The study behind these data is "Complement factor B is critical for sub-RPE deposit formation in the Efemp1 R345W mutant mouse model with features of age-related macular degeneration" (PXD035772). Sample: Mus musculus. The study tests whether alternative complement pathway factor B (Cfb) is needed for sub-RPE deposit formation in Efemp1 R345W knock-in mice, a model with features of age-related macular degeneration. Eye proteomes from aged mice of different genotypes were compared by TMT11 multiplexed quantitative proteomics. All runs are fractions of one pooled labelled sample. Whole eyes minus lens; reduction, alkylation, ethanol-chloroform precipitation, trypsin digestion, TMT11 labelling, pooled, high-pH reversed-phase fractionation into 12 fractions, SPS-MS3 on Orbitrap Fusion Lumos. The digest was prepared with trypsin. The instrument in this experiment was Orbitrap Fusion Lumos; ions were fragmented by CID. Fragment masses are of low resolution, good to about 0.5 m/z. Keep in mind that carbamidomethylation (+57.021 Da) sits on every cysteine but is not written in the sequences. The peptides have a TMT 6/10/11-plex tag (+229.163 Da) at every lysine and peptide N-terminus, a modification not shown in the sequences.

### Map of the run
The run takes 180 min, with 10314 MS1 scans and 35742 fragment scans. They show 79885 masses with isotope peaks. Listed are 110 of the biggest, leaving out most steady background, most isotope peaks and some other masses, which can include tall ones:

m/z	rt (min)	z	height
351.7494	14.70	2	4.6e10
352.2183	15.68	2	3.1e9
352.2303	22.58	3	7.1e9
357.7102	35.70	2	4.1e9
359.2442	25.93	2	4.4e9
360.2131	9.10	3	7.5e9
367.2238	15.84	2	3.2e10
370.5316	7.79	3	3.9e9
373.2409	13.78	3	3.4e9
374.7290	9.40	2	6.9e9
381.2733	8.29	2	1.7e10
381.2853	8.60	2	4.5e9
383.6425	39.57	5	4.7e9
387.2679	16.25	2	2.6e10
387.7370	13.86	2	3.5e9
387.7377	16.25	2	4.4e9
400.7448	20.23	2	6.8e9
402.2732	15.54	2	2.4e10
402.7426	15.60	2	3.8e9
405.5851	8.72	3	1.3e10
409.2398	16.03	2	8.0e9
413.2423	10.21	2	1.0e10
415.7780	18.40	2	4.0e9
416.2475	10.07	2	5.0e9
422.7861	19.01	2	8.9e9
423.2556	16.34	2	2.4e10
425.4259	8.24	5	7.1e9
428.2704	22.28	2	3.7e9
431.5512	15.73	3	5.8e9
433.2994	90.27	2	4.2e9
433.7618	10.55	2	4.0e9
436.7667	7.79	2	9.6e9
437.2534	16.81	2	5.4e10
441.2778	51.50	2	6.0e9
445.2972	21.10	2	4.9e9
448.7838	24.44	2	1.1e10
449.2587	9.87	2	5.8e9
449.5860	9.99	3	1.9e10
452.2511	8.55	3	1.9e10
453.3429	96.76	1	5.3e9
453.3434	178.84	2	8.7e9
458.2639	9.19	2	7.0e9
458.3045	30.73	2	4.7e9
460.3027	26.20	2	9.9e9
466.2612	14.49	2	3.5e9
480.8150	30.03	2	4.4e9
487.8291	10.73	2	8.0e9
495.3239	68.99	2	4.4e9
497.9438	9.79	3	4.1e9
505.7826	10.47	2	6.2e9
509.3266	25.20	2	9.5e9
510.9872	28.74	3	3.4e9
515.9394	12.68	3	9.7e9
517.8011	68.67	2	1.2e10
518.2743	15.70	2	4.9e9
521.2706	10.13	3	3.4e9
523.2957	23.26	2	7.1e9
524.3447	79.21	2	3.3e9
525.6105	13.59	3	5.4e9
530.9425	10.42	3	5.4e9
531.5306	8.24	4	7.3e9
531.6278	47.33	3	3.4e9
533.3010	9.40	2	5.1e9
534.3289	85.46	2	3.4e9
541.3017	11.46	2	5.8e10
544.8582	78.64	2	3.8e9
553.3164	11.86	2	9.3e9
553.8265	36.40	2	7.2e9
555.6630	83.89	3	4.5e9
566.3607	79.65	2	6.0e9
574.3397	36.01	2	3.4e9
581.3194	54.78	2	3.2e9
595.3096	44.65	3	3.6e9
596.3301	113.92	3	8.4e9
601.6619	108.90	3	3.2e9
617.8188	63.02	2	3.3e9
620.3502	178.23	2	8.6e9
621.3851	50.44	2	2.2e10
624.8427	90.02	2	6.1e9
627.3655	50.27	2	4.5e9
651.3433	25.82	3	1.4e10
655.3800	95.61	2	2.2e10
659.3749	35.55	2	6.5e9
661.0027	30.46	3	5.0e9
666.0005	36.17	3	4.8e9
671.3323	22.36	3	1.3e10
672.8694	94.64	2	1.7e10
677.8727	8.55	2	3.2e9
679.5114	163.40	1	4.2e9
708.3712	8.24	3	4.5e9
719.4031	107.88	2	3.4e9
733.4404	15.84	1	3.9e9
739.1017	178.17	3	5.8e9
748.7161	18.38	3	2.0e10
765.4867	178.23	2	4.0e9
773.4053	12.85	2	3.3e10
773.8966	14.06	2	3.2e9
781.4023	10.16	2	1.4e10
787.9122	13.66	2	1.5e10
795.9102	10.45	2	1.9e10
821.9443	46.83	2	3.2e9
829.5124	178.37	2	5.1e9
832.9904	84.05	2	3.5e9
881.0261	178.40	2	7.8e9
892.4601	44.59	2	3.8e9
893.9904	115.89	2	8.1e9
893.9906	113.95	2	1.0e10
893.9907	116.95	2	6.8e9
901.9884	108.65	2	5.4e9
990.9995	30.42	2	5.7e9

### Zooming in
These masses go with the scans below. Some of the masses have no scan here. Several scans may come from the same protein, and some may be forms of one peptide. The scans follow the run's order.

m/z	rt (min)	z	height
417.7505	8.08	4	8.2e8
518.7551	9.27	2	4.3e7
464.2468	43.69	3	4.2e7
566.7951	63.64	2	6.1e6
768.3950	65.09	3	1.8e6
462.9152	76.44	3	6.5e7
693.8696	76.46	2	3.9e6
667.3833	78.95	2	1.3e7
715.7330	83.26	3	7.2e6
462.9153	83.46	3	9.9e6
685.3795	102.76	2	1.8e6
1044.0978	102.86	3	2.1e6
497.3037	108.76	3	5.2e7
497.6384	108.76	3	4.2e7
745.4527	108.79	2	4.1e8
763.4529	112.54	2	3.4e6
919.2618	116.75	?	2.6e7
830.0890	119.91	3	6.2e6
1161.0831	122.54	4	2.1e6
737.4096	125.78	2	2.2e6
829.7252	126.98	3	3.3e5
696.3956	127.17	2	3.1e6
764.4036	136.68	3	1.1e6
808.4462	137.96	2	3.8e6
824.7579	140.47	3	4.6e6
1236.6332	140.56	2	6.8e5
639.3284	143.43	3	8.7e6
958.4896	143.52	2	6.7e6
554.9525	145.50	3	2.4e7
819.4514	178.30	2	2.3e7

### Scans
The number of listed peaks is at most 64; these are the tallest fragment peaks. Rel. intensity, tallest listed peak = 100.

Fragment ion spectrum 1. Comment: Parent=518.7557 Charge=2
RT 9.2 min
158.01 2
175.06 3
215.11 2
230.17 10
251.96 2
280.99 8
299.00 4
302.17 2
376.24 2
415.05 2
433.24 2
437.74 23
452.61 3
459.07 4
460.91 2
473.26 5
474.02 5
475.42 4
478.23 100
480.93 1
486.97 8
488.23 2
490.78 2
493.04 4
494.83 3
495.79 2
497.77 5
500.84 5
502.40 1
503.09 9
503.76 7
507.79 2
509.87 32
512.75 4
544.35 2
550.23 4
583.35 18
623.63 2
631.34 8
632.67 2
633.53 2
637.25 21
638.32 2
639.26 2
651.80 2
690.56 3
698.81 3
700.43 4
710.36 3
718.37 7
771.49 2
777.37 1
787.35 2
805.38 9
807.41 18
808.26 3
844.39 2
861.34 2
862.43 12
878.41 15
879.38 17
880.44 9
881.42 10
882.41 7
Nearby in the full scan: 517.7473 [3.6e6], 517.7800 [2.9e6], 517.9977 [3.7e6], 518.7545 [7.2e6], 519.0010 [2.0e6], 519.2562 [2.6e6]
Fragment assignments: y1 (175.06); y2-NH3 (215.11); precursor-H2O²⁺ (509.87); b3 (544.35); y6 (550.23); b4 (631.34); b5-H2O (700.43); y7 (710.36); b5 (718.37); b6-H2O (787.35); b6 (805.38); b7-H2O (844.39); b7 (862.43)
Call: PCGSSSGR
Probability: 99%
Also possible: nothing close
Source protein: 5,6-dihydroxyindole-2-carboxylic acid oxidase (Tyrp1, P07147)

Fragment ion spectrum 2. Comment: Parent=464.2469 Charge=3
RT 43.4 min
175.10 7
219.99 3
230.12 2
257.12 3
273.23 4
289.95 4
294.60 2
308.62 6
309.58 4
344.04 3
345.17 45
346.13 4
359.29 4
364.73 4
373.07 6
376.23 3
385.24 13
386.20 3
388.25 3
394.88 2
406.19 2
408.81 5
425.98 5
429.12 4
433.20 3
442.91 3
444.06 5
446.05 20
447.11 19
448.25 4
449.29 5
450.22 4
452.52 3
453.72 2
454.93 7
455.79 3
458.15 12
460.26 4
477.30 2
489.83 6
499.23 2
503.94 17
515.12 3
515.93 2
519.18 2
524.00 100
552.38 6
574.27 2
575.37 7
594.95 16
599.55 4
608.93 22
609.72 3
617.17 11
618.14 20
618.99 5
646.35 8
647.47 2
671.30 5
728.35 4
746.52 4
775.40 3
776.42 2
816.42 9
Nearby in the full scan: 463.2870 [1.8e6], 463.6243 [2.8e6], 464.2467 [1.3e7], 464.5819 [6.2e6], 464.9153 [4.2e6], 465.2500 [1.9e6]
Fragment assignments: y1 (175.10); b1 (345.17); y3 (385.24); y3 13C (386.20); y6²⁺ (388.25); b2 (460.26); b6²⁺ (503.94); y8²⁺ (524.00); y4 (575.37); b8²⁺ (608.93); y5 (646.35); y5 13C (647.47); y6 (775.40); b5 (816.42)
Call: DDREAW[Trp->Kynurenin]PLR
Probability: 90%
Also possible: nothing close
Source protein: 5,6-dihydroxyindole-2-carboxylic acid oxidase (Tyrp1, P07147)

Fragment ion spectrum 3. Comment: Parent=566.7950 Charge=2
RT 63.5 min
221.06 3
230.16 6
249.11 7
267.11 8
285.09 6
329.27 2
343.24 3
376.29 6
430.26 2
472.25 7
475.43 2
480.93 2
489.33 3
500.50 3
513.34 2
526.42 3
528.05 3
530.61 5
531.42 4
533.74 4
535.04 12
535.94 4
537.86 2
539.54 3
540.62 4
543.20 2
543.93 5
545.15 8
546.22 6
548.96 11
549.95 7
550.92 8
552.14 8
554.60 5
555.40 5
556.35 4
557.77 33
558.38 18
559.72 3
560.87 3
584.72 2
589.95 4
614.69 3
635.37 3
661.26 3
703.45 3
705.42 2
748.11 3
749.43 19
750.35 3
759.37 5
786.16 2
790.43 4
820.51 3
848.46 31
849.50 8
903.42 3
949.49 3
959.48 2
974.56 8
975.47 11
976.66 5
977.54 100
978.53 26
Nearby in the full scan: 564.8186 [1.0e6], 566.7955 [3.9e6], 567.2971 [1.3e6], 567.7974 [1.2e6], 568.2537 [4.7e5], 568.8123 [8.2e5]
Fragment assignments: y2-H2O (267.11); y2 (285.09); b1 (343.24); b2 (472.25); precursor-H2O²⁺ (557.77); b3 (635.37); y5 (661.26); b4 (749.43); b4 13C (750.35); a5 (820.51); b5 (848.46); b5 13C (849.50); a6 (949.49); b6-H2O (959.48); b6 (977.54); b6 13C (978.53)
Call: IEYNVEH
Probability: 99%
Also possible: nothing close
Source protein: Syntaxin-1B (Stx1b, P61264) (or a close relative)

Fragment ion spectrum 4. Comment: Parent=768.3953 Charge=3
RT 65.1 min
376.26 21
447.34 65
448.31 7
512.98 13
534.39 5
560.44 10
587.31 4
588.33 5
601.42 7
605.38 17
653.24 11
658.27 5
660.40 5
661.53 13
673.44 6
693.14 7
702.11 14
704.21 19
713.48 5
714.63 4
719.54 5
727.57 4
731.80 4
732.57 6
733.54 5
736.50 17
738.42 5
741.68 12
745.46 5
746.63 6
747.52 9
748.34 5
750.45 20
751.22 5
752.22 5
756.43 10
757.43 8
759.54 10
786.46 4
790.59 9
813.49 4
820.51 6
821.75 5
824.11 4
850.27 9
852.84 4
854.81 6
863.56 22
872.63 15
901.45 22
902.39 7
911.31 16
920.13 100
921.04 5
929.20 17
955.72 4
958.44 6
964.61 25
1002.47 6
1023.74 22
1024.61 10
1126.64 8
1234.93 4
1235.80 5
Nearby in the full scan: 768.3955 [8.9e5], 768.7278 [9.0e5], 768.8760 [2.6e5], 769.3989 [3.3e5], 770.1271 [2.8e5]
Fragment assignments: y1 (376.26); y2 (447.34); y2 13C (448.31); y3 (560.44); b3-H2O (587.31); b3-NH3 (588.33); b3 (605.38); y4 (661.53); y11²⁺ (673.44); y12²⁺ (702.11); a5 (745.46); b5-NH3 (756.43); y5 (790.59); y15²⁺ (850.27); b15-H2O²⁺ (863.56); b15²⁺ (872.63); b6 (901.45); b6 13C (902.39); b16-H2O²⁺ (920.13); b16²⁺ (929.20); b7 (958.44); b17²⁺ (964.61); b9 (1126.64)
Call: SQCPAQGPAGSNEETIAK
Probability: 99%
Also possible: nothing close
Source protein: NAC-alpha domain-containing protein 1 (Nacad, Q5SWP3)

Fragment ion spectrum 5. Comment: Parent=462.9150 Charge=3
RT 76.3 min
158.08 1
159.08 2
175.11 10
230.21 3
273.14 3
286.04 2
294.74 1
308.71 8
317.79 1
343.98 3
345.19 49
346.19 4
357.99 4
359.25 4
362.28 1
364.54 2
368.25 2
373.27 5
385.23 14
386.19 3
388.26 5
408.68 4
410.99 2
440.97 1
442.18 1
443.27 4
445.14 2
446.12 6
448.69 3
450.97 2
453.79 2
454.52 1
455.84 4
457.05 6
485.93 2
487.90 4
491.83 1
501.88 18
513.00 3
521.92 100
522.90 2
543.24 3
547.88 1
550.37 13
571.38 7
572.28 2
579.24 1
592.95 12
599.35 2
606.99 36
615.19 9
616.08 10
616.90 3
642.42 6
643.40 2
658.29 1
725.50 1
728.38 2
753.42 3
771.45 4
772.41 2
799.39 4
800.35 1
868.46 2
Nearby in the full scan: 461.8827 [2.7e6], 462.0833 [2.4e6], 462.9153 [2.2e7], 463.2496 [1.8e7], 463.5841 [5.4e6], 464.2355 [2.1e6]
Compared with scan 2, the neutral mass is about 4.00 Da lighter. Shared peaks include scan 2's b1, y1 and y3. Moved by the same mass, divided by the ion's charge: that scan's b6²⁺ to 501.88, b8²⁺ to 606.99, y4 to 571.38, y5 to 642.42, y6 to 771.45.
Fragment assignments: y1 (175.11); b3²⁺ (308.71); b1 (345.19); y3-NH3 (368.25); b4²⁺ (373.27); y3 (385.23); b5²⁺ (408.68); b6²⁺ (501.88); y8²⁺ (521.92); b7²⁺ (550.37); y4 (571.38); y4 13C (572.28); b8²⁺ (606.99); y5 (642.42); y5 13C (643.40); b4-NH3 (728.38); y6-H2O (753.42); y6 (771.45); y6 13C (772.41); b5-NH3 (799.39); b5-NH3 13C (800.35)
Call: DDREAWPLR
Probability: 99%
Also possible: nothing close
Source protein: 5,6-dihydroxyindole-2-carboxylic acid oxidase (Tyrp1, P07147)

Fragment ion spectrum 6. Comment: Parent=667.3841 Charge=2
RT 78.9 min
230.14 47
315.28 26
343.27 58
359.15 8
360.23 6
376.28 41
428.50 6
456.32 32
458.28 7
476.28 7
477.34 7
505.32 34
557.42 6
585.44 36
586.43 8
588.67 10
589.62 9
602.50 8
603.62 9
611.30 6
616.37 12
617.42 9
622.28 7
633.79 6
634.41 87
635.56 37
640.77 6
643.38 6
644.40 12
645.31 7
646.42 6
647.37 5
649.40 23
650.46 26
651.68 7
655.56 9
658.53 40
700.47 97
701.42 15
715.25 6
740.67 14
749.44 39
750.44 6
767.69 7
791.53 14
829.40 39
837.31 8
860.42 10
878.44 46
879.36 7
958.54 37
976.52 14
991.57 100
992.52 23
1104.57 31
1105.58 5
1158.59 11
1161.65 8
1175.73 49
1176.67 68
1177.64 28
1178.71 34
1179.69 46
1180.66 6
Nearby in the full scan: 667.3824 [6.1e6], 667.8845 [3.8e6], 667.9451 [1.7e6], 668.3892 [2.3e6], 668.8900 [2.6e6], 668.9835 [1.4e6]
Fragment assignments: a1 (315.28); b1 (343.27); y1 (376.28); a2 (428.50); b2 (456.32); y2 (505.32); a3 (557.42); b3 (585.44); b3 13C (586.43); y3-H2O (616.37); y3 (634.41); y3 13C (635.56); precursor-H2O²⁺ (658.53); b4 (700.47); b4 13C (701.42); y4 (749.44); y4 13C (750.44); b5 (829.40); y5-H2O (860.42); y5 (878.44); y5 13C (879.36); b6 (958.54); y6 (991.57); y6 13C (992.52)
Call: LIEDEEK
Probability: 95%
Also possible: nothing close
Source protein: Microtubule-associated protein 1B (Map1b, P14873) (or a close relative)

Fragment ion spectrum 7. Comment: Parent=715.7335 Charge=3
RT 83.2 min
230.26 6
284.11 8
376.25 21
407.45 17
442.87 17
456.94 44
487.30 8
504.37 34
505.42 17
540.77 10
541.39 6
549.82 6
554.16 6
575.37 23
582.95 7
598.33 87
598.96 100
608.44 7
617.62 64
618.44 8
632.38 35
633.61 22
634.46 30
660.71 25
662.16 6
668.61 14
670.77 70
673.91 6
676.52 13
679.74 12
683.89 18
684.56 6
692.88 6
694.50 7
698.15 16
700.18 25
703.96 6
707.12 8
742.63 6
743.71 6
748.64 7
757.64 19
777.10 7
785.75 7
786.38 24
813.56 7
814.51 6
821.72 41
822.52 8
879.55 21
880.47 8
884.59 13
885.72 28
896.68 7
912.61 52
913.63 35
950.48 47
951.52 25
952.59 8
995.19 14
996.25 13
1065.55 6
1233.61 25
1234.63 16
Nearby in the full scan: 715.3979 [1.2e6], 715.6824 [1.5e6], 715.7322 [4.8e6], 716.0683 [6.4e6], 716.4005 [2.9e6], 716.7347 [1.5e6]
Fragment assignments: y1 (376.25); b6²⁺ (407.45); b7²⁺ (456.94); y2-NH3 (487.30); y2 (504.37); b9²⁺ (540.77); y3 (575.37); b10²⁺ (598.33); y10-H2O²⁺ (608.44); y10²⁺ (617.62); y4 (632.38); b5 (742.63); b13²⁺ (757.64); b14-H2O²⁺ (777.10); b14²⁺ (786.38); b6 (813.56); b15²⁺ (821.72); y6 (879.55); a7 (884.59); b16²⁺ (885.72); b7 (912.61); b7 13C (913.63); y7 (950.48); y7 13C (951.52); y8 (1065.55); y10 (1233.61); y10 13C (1234.63)
Call: RVGLSAVPADACSGAQK
Probability: 99%
Also possible: nothing close
Source protein: N-acylneuraminate cytidylyltransferase (Cmas, Q99KK2)

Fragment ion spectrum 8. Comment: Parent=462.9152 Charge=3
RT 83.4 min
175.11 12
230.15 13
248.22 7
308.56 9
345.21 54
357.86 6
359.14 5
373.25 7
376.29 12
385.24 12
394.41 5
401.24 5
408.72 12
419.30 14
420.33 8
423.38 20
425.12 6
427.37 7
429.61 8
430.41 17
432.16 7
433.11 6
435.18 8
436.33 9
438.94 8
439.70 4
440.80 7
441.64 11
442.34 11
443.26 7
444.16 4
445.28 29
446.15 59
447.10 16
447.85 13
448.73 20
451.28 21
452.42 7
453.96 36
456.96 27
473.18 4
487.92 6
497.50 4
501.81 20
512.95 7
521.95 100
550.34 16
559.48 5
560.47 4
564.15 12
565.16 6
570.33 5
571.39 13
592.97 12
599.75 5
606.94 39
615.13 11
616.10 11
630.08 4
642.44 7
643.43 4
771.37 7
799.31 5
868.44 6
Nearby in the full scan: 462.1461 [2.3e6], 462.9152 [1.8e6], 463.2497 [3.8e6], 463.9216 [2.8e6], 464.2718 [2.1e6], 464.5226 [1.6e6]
The same precursor as scan 5, but 7 min later. The peaks in common include scan 5's b7²⁺, b8²⁺, y1, y3, y4, y5, y6 and y8²⁺.
Fragment assignments: y1 (175.11); b1 (345.21); b4²⁺ (373.25); y3 (385.24); b5²⁺ (408.72); a2 (432.16); precursor-H2O³⁺ (456.96); b6²⁺ (501.81); y8²⁺ (521.95); b7²⁺ (550.34); y4 (571.39); b8²⁺ (606.94); y5 (642.44); y6 (771.37)
Call: DDREAWPLR
Probability: 99%
Also possible: nothing close
Source protein: 5,6-dihydroxyindole-2-carboxylic acid oxidase (Tyrp1, P07147)

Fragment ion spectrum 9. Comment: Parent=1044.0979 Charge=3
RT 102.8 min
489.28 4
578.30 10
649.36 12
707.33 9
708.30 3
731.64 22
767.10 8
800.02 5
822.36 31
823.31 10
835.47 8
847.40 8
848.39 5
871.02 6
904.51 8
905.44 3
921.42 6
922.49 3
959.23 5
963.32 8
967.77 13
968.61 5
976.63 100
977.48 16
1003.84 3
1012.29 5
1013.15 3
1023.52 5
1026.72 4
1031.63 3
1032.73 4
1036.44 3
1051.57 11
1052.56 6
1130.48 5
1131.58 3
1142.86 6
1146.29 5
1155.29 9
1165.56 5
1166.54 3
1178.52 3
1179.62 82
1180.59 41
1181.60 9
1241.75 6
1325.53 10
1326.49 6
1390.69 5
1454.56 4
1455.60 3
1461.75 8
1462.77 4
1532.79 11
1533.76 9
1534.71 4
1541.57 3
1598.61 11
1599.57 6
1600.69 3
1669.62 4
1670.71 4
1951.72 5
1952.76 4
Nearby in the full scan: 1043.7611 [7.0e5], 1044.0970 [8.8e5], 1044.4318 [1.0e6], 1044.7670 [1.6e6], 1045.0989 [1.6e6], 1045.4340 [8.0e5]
Fragment assignments: b2 (489.28); y4 (578.30); b3 (649.36); y5 (707.33); y5 13C (708.30); b11²⁺ (731.64); b12²⁺ (767.10); y13²⁺ (800.02); y6 (822.36); y6 13C (823.31); y14²⁺ (835.47); b5 (847.40); b5 13C (848.39); y15²⁺ (871.02); b6 (904.51); b6 13C (905.44); y7 (921.42); y7 13C (922.49); y17-H2O²⁺ or y17-NH3²⁺ (967.77); y17²⁺ (976.63); a7 (1023.52); y18-H2O²⁺ (1031.63); y8 (1036.44); b7 (1051.57); b7 13C (1052.56); b19²⁺ (1155.29); y9 (1165.56); y9 13C (1166.54); b8 (1179.62); b8 13C (1180.59); y22²⁺ (1241.75); y10 (1325.53); y10 13C (1326.49); b10 (1390.69); y11 (1454.56); y11 13C (1455.60); b11 (1461.75); b11 13C (1462.77); b12 (1532.79); b12 13C (1533.76); y12 (1541.57); y13 (1598.61); y13 13C (1599.57); y14 (1669.62); y14 13C (1670.71); y17 (1951.72); y17 13C (1952.76)
Call: CVCPTGFQPNAAGSECEDVDECENR
Probability: 99%
Also possible: nothing close
Source protein: Latent-transforming growth factor beta-binding protein 4 (Ltbp4, Q8K4G1)

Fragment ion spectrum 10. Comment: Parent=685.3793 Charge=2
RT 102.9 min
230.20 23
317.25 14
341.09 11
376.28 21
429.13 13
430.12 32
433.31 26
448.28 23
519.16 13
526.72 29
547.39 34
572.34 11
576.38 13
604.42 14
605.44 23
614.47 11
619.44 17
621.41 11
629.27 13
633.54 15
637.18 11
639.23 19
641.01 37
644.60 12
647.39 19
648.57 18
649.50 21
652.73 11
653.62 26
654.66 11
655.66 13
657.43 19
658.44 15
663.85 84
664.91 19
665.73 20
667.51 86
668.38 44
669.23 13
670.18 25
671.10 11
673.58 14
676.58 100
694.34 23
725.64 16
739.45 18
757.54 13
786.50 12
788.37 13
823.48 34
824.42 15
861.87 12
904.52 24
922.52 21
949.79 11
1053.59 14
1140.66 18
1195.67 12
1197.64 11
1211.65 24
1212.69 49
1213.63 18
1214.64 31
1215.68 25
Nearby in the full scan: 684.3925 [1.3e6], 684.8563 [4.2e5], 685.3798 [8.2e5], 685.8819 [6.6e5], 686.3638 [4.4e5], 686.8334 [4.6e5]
Fragment assignments: b1 (317.25); y1 (376.28); y2 (433.31); b2 (448.28); y3 or b3 (547.39); precursor-H2O²⁺ (676.58); y4 (694.34); y5 (823.48); y5 13C (824.42); y6-H2O (904.52); y6 (922.52); y7 (1053.59)
Call: SMVEFNGK
Probability: 99%
Also possible: nothing close
Source protein: DNA damage-binding protein 1 (Ddb1, Q3U1J4)

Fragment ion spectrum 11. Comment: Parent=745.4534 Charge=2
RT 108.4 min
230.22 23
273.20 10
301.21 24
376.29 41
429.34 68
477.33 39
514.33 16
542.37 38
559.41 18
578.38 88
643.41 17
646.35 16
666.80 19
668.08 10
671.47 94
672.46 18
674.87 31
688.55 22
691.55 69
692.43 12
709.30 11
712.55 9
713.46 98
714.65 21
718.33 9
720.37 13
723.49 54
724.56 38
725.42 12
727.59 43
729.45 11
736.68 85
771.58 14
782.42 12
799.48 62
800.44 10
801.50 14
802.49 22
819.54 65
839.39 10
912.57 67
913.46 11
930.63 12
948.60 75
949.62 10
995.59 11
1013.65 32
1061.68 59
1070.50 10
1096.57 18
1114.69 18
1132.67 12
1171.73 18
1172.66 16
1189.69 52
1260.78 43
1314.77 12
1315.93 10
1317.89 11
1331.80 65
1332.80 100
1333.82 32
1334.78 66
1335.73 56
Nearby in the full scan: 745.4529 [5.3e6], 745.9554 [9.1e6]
Fragment assignments: a1 (273.20); b1 (301.21); y1 (376.29); b2 (429.34); y2 (477.33); a3 (514.33); b3 (542.37); y3 (578.38); a4 (643.41); b4 (671.47); b4 13C (672.46); y4 (691.55); y4 13C (692.43); precursor-H2O²⁺ (736.68); b5-NH3 (782.42); b5 (799.48); b5 13C (800.44); y5-H2O (801.50); y5-NH3 (802.49); y5 (819.54); b6 (912.57); b6 13C (913.46); y6-H2O (930.63); y6 (948.60); y6 13C (949.62); b7-H2O (995.59); b7 (1013.65); y7 (1061.68); b8-H2O (1096.57); b8 (1114.69); y8-H2O (1171.73); y8 (1189.69)
Call: AQLEQLTTK
Probability: 99%
Also possible: nothing close
Source protein: Retinaldehyde-binding protein 1 (Rlbp1, Q9Z275)

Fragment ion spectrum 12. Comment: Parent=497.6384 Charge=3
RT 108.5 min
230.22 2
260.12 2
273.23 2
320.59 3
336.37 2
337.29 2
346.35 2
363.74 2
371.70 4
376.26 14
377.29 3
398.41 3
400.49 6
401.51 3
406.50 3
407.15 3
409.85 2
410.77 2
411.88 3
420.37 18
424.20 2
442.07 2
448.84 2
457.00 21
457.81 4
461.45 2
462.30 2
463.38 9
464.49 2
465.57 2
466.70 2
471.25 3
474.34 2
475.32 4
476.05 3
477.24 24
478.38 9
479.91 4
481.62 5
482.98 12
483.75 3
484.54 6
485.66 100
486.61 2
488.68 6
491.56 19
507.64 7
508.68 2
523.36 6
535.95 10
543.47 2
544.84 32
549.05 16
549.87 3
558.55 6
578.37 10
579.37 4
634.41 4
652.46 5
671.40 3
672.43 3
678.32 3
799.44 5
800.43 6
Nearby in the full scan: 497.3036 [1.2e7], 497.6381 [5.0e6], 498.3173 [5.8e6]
Fragment assignments: y1 (376.26); y1 13C (377.29); b6²⁺ (457.00); y2 (477.24); y2 13C (478.38); precursor-H2O³⁺ (491.56); b8-H2O²⁺ (549.05); y3 (578.37); y3 13C (579.37); b4 (671.40); b5 (799.44)
Call: AQLEQLTTK as its M+1 isotope
Probability: 99%
Also possible: nothing close
Source protein: Retinaldehyde-binding protein 1 (Rlbp1, Q9Z275)

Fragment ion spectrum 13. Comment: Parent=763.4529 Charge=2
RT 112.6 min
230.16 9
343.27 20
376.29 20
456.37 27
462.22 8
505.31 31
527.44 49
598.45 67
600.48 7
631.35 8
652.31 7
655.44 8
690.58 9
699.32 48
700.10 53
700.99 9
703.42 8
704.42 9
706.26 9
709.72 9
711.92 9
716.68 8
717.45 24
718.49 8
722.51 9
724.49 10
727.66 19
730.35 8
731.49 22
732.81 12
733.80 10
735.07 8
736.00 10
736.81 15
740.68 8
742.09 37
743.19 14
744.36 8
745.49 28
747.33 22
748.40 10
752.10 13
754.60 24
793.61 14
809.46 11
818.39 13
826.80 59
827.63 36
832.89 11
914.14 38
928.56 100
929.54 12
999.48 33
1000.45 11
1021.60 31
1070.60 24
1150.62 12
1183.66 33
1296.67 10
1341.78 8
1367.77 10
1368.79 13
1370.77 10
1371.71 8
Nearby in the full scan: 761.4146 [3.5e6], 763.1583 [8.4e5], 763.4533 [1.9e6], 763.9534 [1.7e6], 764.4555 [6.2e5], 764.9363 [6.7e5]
Fragment assignments: b1 (343.27); y1 (376.29); b2 (456.37); y2 (505.31); b3 (527.44); b4 (598.45); y4 (717.45); y4 13C (718.49); precursor-H2O²⁺ (754.60); b6 (809.46); y6 (928.56); y6 13C (929.54); y7 (999.48); y7 13C (1000.45); b8 (1021.60); y8 (1070.60); b9 (1150.62); y9 (1183.66)
Call: ILAAPNPDEK
Probability: 99%
Also possible: nothing close
Source protein: Syntaxin-1B (Stx1b, P61264)

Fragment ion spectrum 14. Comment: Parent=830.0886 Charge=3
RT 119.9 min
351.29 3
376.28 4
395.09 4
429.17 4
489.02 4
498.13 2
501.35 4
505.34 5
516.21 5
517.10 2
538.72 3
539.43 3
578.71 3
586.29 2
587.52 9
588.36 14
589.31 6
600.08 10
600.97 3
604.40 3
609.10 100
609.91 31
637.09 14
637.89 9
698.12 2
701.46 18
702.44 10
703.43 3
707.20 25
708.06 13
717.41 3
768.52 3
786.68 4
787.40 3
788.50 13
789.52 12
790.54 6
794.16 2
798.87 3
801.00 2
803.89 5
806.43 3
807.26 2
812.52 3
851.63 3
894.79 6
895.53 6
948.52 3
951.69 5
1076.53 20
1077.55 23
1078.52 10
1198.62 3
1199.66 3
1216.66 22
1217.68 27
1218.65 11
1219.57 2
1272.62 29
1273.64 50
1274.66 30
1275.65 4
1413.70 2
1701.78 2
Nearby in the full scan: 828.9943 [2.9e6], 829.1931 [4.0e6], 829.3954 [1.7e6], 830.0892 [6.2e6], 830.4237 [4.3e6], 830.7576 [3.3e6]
Fragment assignments: y4²⁺ (351.29); y1 (376.28); b3 (501.35); y2 (505.34); b9²⁺ (587.52); b4 (588.36); b4 13C (589.31); y9-H2O²⁺ (600.08); y3 (604.40); y9²⁺ (609.10); b10²⁺ (637.09); y4 (701.46); y4 13C (702.44); y11²⁺ (707.20); y5 (788.50); b8 (1076.53); y9-H2O (1198.62); y9 (1216.66); b10 (1272.62)
Call: ASLSPM[Oxidation]DEPVPDSESPVEK
Probability: 99%
Also possible: nothing close
Source protein: Microtubule-associated protein 1B (Map1b, P14873)

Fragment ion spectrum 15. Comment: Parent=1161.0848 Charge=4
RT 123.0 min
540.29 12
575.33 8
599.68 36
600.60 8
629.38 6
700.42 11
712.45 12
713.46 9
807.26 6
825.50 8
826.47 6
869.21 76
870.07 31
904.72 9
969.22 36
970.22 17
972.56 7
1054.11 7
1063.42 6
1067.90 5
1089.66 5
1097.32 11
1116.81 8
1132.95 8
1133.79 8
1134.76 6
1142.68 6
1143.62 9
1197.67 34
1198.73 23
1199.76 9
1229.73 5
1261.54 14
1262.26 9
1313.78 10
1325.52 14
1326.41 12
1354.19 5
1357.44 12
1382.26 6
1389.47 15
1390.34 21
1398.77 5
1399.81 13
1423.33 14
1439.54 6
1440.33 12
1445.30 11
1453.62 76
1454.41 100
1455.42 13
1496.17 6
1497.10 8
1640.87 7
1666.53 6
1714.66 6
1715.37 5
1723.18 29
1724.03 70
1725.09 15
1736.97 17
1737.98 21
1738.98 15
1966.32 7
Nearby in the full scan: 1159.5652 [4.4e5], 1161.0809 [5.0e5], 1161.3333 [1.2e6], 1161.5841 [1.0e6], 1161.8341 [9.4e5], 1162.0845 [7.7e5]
Fragment assignments: b4-H2O (540.29); y3 (575.33); y8²⁺ (599.68); b5 (629.38); b6 (700.42); y4 (712.45); y5 (825.50); y13²⁺ (869.21); b16²⁺ (904.72); b17²⁺ (969.22); y6 (972.56); b19²⁺ (1067.90); b20²⁺ (1132.95); b10 (1142.68); y8 (1197.67); y8 13C (1198.73); b11 (1229.73); b22²⁺ (1261.54); b23²⁺ (1325.52); b24²⁺ (1389.47); b25²⁺ (1453.62); b30²⁺ (1723.18); y13 (1736.97); y13 13C (1737.98)
Call: LSAGAAPSEESPERPVEPTEEQQQQPPTEDPQFLHQAK
Probability: 99%
Also possible: nothing close
Source protein: Synapse-associated protein 1 (Syap1, Q9D5V6)

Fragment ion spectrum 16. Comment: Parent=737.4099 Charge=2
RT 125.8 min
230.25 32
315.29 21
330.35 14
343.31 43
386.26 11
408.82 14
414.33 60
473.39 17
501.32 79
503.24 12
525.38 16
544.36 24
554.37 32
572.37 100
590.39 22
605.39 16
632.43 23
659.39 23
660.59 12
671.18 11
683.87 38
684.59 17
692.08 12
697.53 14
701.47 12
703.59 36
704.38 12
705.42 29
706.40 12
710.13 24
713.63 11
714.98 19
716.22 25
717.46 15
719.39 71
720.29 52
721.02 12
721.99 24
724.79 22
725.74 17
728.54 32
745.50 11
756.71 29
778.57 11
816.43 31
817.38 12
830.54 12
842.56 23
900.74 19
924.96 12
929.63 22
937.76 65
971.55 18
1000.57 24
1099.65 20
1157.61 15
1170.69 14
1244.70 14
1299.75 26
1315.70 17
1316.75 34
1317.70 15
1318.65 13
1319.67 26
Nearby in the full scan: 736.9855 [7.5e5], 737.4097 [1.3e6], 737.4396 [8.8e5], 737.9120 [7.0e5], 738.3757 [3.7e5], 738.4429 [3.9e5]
Fragment assignments: b3 (503.24); b4 (632.43); precursor-H2O²⁺ (728.54); b5 (745.50); b6 (816.43); b6 13C (817.38); y8 (842.56); b7 (929.63); y9 (971.55); b8 (1000.57); b9 (1099.65); y11 (1157.61); b10 (1170.69); b11 (1299.75)
Call: SGEELALAVAER
Probability: 90%
Also possible: nothing close
Source protein: Retinaldehyde-binding protein 1 (Rlbp1, Q9Z275)

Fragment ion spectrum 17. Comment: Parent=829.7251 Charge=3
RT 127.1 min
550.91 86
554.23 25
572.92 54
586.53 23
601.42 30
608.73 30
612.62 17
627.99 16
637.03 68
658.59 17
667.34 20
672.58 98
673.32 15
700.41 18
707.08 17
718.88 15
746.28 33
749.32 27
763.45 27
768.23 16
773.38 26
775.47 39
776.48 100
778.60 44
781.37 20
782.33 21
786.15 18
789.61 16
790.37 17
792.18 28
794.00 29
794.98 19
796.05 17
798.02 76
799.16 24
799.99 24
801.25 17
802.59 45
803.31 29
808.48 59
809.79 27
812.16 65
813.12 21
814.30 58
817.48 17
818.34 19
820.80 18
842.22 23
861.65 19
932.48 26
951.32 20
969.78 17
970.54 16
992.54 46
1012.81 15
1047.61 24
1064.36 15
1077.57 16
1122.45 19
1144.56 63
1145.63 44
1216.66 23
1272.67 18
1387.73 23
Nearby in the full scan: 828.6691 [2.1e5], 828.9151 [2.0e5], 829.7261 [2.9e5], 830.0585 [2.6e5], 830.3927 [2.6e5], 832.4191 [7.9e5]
Fragment assignments: b6²⁺ (550.91); y10²⁺ (572.92); y5 (586.53); b7²⁺ (601.42); y11²⁺ (608.73); b8²⁺ (637.03); b9²⁺ (672.58); b11²⁺ (778.60); b12²⁺ (814.30); y8 (932.48); b14²⁺ (951.32); y9 (1047.61); y10 (1144.56); y10 13C (1145.63); b8 (1272.67); y13 (1387.73)
Call: RECYFDTAAPDACDNILAR
Probability: 90%
Also possible: nothing close
Source protein: Latent-transforming growth factor beta-binding protein 4 (Ltbp4, Q8K4G1)

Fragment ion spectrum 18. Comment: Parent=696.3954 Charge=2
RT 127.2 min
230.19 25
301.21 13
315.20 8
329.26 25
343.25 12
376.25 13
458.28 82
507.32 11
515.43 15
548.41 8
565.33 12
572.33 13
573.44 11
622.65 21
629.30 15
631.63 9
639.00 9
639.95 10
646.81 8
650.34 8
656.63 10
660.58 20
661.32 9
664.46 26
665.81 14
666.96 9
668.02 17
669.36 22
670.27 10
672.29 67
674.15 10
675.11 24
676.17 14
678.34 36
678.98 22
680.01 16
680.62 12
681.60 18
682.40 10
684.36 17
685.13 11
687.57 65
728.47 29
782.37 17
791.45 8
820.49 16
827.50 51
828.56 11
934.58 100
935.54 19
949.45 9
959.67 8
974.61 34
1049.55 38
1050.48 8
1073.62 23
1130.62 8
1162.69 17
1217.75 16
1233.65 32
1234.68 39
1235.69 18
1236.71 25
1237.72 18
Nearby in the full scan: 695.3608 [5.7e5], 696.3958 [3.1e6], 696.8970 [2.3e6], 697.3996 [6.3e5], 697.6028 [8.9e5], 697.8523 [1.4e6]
Fragment assignments: y3-H2O (301.21); a1 (315.20); b1 (343.25); b2 (458.28); y5 (565.33); b3 (572.33); b4 (629.30); y6 (664.46); precursor-H2O²⁺ (687.57); b5 (728.47); y8 (820.49); b6 (827.50); b6 13C (828.56); y9 (934.58); y9 13C (935.54); b7 (974.61); y10 (1049.55); y10 13C (1050.48); b8 (1073.62); b9 (1130.62); b10 (1217.75)
Call: LDNGVVFVGSR
Probability: 99%
Also possible: nothing close
Source protein: DNA damage-binding protein 1 (Ddb1, Q3U1J4)

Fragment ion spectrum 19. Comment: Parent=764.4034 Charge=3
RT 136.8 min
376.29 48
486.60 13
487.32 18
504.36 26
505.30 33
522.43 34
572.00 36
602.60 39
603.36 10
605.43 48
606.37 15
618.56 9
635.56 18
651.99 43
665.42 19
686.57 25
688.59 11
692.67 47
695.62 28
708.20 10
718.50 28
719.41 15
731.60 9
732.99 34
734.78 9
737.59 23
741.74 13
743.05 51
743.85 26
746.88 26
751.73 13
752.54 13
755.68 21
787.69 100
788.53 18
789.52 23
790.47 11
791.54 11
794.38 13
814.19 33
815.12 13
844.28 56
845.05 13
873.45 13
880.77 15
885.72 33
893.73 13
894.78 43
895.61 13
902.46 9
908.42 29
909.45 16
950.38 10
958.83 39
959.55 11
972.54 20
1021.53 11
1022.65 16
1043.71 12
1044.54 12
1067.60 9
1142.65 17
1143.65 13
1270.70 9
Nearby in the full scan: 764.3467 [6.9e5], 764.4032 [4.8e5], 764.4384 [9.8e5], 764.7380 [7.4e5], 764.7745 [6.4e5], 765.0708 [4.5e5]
Fragment assignments: y1 (376.29); y2 (505.30); b8²⁺ (522.43); b9²⁺ (572.00); y3 (665.42); b11²⁺ (692.67); y4 (794.38); b13²⁺ (814.19); b6 (873.45); y5 (908.42); y5 13C (909.45); b15²⁺ (958.83); b7 (972.54); y6 (1021.53); b8 (1043.71); b9 (1142.65); b9 13C (1143.65); b10 (1270.70)
Call: ETELNGVAVQLNECEK
Probability: 99%
Also possible: nothing close
Source protein: DNA repair protein RAD50 (Rad50, P70388)

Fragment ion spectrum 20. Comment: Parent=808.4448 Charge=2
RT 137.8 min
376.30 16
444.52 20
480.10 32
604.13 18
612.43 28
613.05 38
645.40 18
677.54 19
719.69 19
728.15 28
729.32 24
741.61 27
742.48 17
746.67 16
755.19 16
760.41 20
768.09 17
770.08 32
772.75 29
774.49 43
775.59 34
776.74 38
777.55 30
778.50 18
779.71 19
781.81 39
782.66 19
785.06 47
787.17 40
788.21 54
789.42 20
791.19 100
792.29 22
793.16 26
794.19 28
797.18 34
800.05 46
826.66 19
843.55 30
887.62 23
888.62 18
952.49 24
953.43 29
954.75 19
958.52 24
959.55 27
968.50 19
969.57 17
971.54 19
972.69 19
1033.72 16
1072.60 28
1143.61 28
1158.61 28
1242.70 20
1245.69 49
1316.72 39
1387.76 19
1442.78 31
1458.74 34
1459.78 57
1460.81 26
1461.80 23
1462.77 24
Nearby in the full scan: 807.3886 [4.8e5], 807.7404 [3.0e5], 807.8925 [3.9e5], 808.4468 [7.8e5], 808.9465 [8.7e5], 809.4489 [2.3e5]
Fragment assignments: no assignments
Call: no confident match

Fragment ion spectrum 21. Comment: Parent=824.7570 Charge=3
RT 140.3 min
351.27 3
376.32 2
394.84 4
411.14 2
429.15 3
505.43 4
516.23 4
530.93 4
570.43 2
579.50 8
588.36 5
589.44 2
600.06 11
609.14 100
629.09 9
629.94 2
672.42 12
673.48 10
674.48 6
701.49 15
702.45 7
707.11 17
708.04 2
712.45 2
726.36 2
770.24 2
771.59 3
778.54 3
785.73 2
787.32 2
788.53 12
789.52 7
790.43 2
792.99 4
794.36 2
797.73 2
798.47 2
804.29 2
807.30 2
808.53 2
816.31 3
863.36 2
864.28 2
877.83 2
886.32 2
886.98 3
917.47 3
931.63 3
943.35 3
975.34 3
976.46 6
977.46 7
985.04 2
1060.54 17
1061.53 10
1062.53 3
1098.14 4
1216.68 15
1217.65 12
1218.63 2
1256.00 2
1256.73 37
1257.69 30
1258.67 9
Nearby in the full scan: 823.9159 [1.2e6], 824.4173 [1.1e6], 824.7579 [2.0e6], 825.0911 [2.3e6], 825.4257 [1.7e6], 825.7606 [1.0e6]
Relative to scan 14, the neutral mass is about 15.99 Da lighter. Shared peaks include that scan's y1, y2, y4, y4²⁺, y5, y9, y9²⁺ and y11²⁺. Moved by the same mass, divided by the ion's charge: scan 14's b8 to 1060.54, b9²⁺ to 579.50, b10 to 1256.73, b10²⁺ to 629.09.
Fragment assignments: y4²⁺ (351.27); y1 (376.32); y5²⁺ (394.84); y2 (505.43); b9²⁺ (579.50); b4 (588.36); b4 13C (589.44); y9-H2O²⁺ (600.06); y9²⁺ (609.14); b10²⁺ (629.09); y4 (701.49); y4 13C (702.45); y11²⁺ (707.11); b13²⁺ (778.54); y5 (788.53); y5 13C (789.52); b6-H2O (798.47); y6 (917.47); b7 (931.63); b8 (1060.54); b8 13C (1061.53); y9 (1216.68); y9 13C (1217.65); b10 (1256.73); b10 13C (1257.69)
Call: ASLSPMDEPVPDSESPVEK
Probability: 99%
Also possible: nothing close
Source protein: Microtubule-associated protein 1B (Map1b, P14873)

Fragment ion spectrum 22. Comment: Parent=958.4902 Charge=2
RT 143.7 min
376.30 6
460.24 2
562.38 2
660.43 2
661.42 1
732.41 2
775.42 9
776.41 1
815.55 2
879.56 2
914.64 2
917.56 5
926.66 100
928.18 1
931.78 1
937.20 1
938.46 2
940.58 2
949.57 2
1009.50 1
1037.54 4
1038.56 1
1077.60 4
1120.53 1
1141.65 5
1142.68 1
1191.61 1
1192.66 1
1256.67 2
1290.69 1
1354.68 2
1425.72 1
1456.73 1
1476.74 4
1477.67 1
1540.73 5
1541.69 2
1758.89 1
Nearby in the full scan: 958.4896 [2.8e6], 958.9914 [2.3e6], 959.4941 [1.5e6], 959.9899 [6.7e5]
Fragment assignments: y1 (376.30); b2 (460.24); y3 (562.38); b4 (660.43); b5 (775.42); b5 13C (776.41); b6 (938.46); precursor-H2O²⁺ (949.57); b7 (1037.54); b7 13C (1038.56); y8 (1141.65); y8 13C (1142.68); b10 (1354.68); b11 (1425.72); b12 (1540.73); b12 13C (1541.69)
Call: TEAEDYVM[Oxidation]AVADK
Probability: 99%
Also possible: nothing close
Source protein: Microtubule-associated protein 1B (Map1b, P14873)

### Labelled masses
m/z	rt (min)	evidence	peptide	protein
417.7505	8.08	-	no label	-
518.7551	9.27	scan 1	PCGSSSGR	Tyrp1
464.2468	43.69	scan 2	DDREAW[Trp->Kynurenin]PLR	Tyrp1
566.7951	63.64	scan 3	IEYNVEH	Stx1b (or a close relative)
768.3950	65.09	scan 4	SQCPAQGPAGSNEETIAK	Nacad
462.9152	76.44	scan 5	DDREAWPLR	Tyrp1
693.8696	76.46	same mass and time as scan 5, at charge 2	DDREAWPLR	Tyrp1
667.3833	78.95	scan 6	LIEDEEK	Map1b (or a close relative)
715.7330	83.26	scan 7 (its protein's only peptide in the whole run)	RVGLSAVPADACSGAQK	Cmas (rests on one peptide)
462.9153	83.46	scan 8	DDREAWPLR	Tyrp1
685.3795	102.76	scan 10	SMVEFNGK	Ddb1
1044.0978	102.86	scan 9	CVCPTGFQPNAAGSECEDVDECENR	Ltbp4
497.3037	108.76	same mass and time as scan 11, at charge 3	AQLEQLTTK	Rlbp1
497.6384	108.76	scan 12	AQLEQLTTK as its M+1 isotope	Rlbp1
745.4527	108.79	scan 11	AQLEQLTTK	Rlbp1
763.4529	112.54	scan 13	ILAAPNPDEK	Stx1b
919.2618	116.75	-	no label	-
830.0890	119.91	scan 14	ASLSPM[Oxidation]DEPVPDSESPVEK	Map1b
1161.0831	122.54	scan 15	LSAGAAPSEESPERPVEPTEEQQQQPPTEDPQFLHQAK	Syap1
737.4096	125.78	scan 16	SGEELALAVAER	Rlbp1
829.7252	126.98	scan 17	RECYFDTAAPDACDNILAR	Ltbp4
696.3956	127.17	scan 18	LDNGVVFVGSR	Ddb1
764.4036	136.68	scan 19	ETELNGVAVQLNECEK	Rad50
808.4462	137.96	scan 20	no label	-
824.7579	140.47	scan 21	ASLSPMDEPVPDSESPVEK	Map1b
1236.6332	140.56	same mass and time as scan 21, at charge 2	ASLSPMDEPVPDSESPVEK	Map1b
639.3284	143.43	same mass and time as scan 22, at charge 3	TEAEDYVM[Oxidation]AVADK	Map1b
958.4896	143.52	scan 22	TEAEDYVM[Oxidation]AVADK	Map1b
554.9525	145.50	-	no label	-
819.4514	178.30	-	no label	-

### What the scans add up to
- Scans 1, 2, 5 and 8: 2 peptides of 5,6-dihydroxyindole-2-carboxylic acid oxidase (Tyrp1, P07147). These scans cover residues 55-62 and 85-93 of its 537 residues.
- Scans 3 and 13: 2 peptides of Syntaxin-1B (Stx1b, P61264). These scans cover residues 60-69 and 232-238 of its 288 residues. 1 of the peptides could also come from a close relative.
- Scans 6, 14, 21 and 22: 3 peptides of Microtubule-associated protein 1B (Map1b, P14873). These scans cover residues 857-863, 1036-1048 and 1370-1388 of its 2464 residues. 1 of the peptides could also come from a close relative.
- Scans 9 and 17: 2 peptides of Latent-transforming growth factor beta-binding protein 4 (Ltbp4, Q8K4G1). These scans cover residues 820-844 and 1223-1241 of its 1666 residues.
- Scans 10 and 18: 2 peptides of DNA damage-binding protein 1 (Ddb1, Q3U1J4). These scans cover residues 317-327 and 872-879 of its 1140 residues.
- Scans 11, 12 and 16: 2 peptides of Retinaldehyde-binding protein 1 (Rlbp1, Q9Z275). These scans cover residues 20-28 and 76-87 of its 317 residues.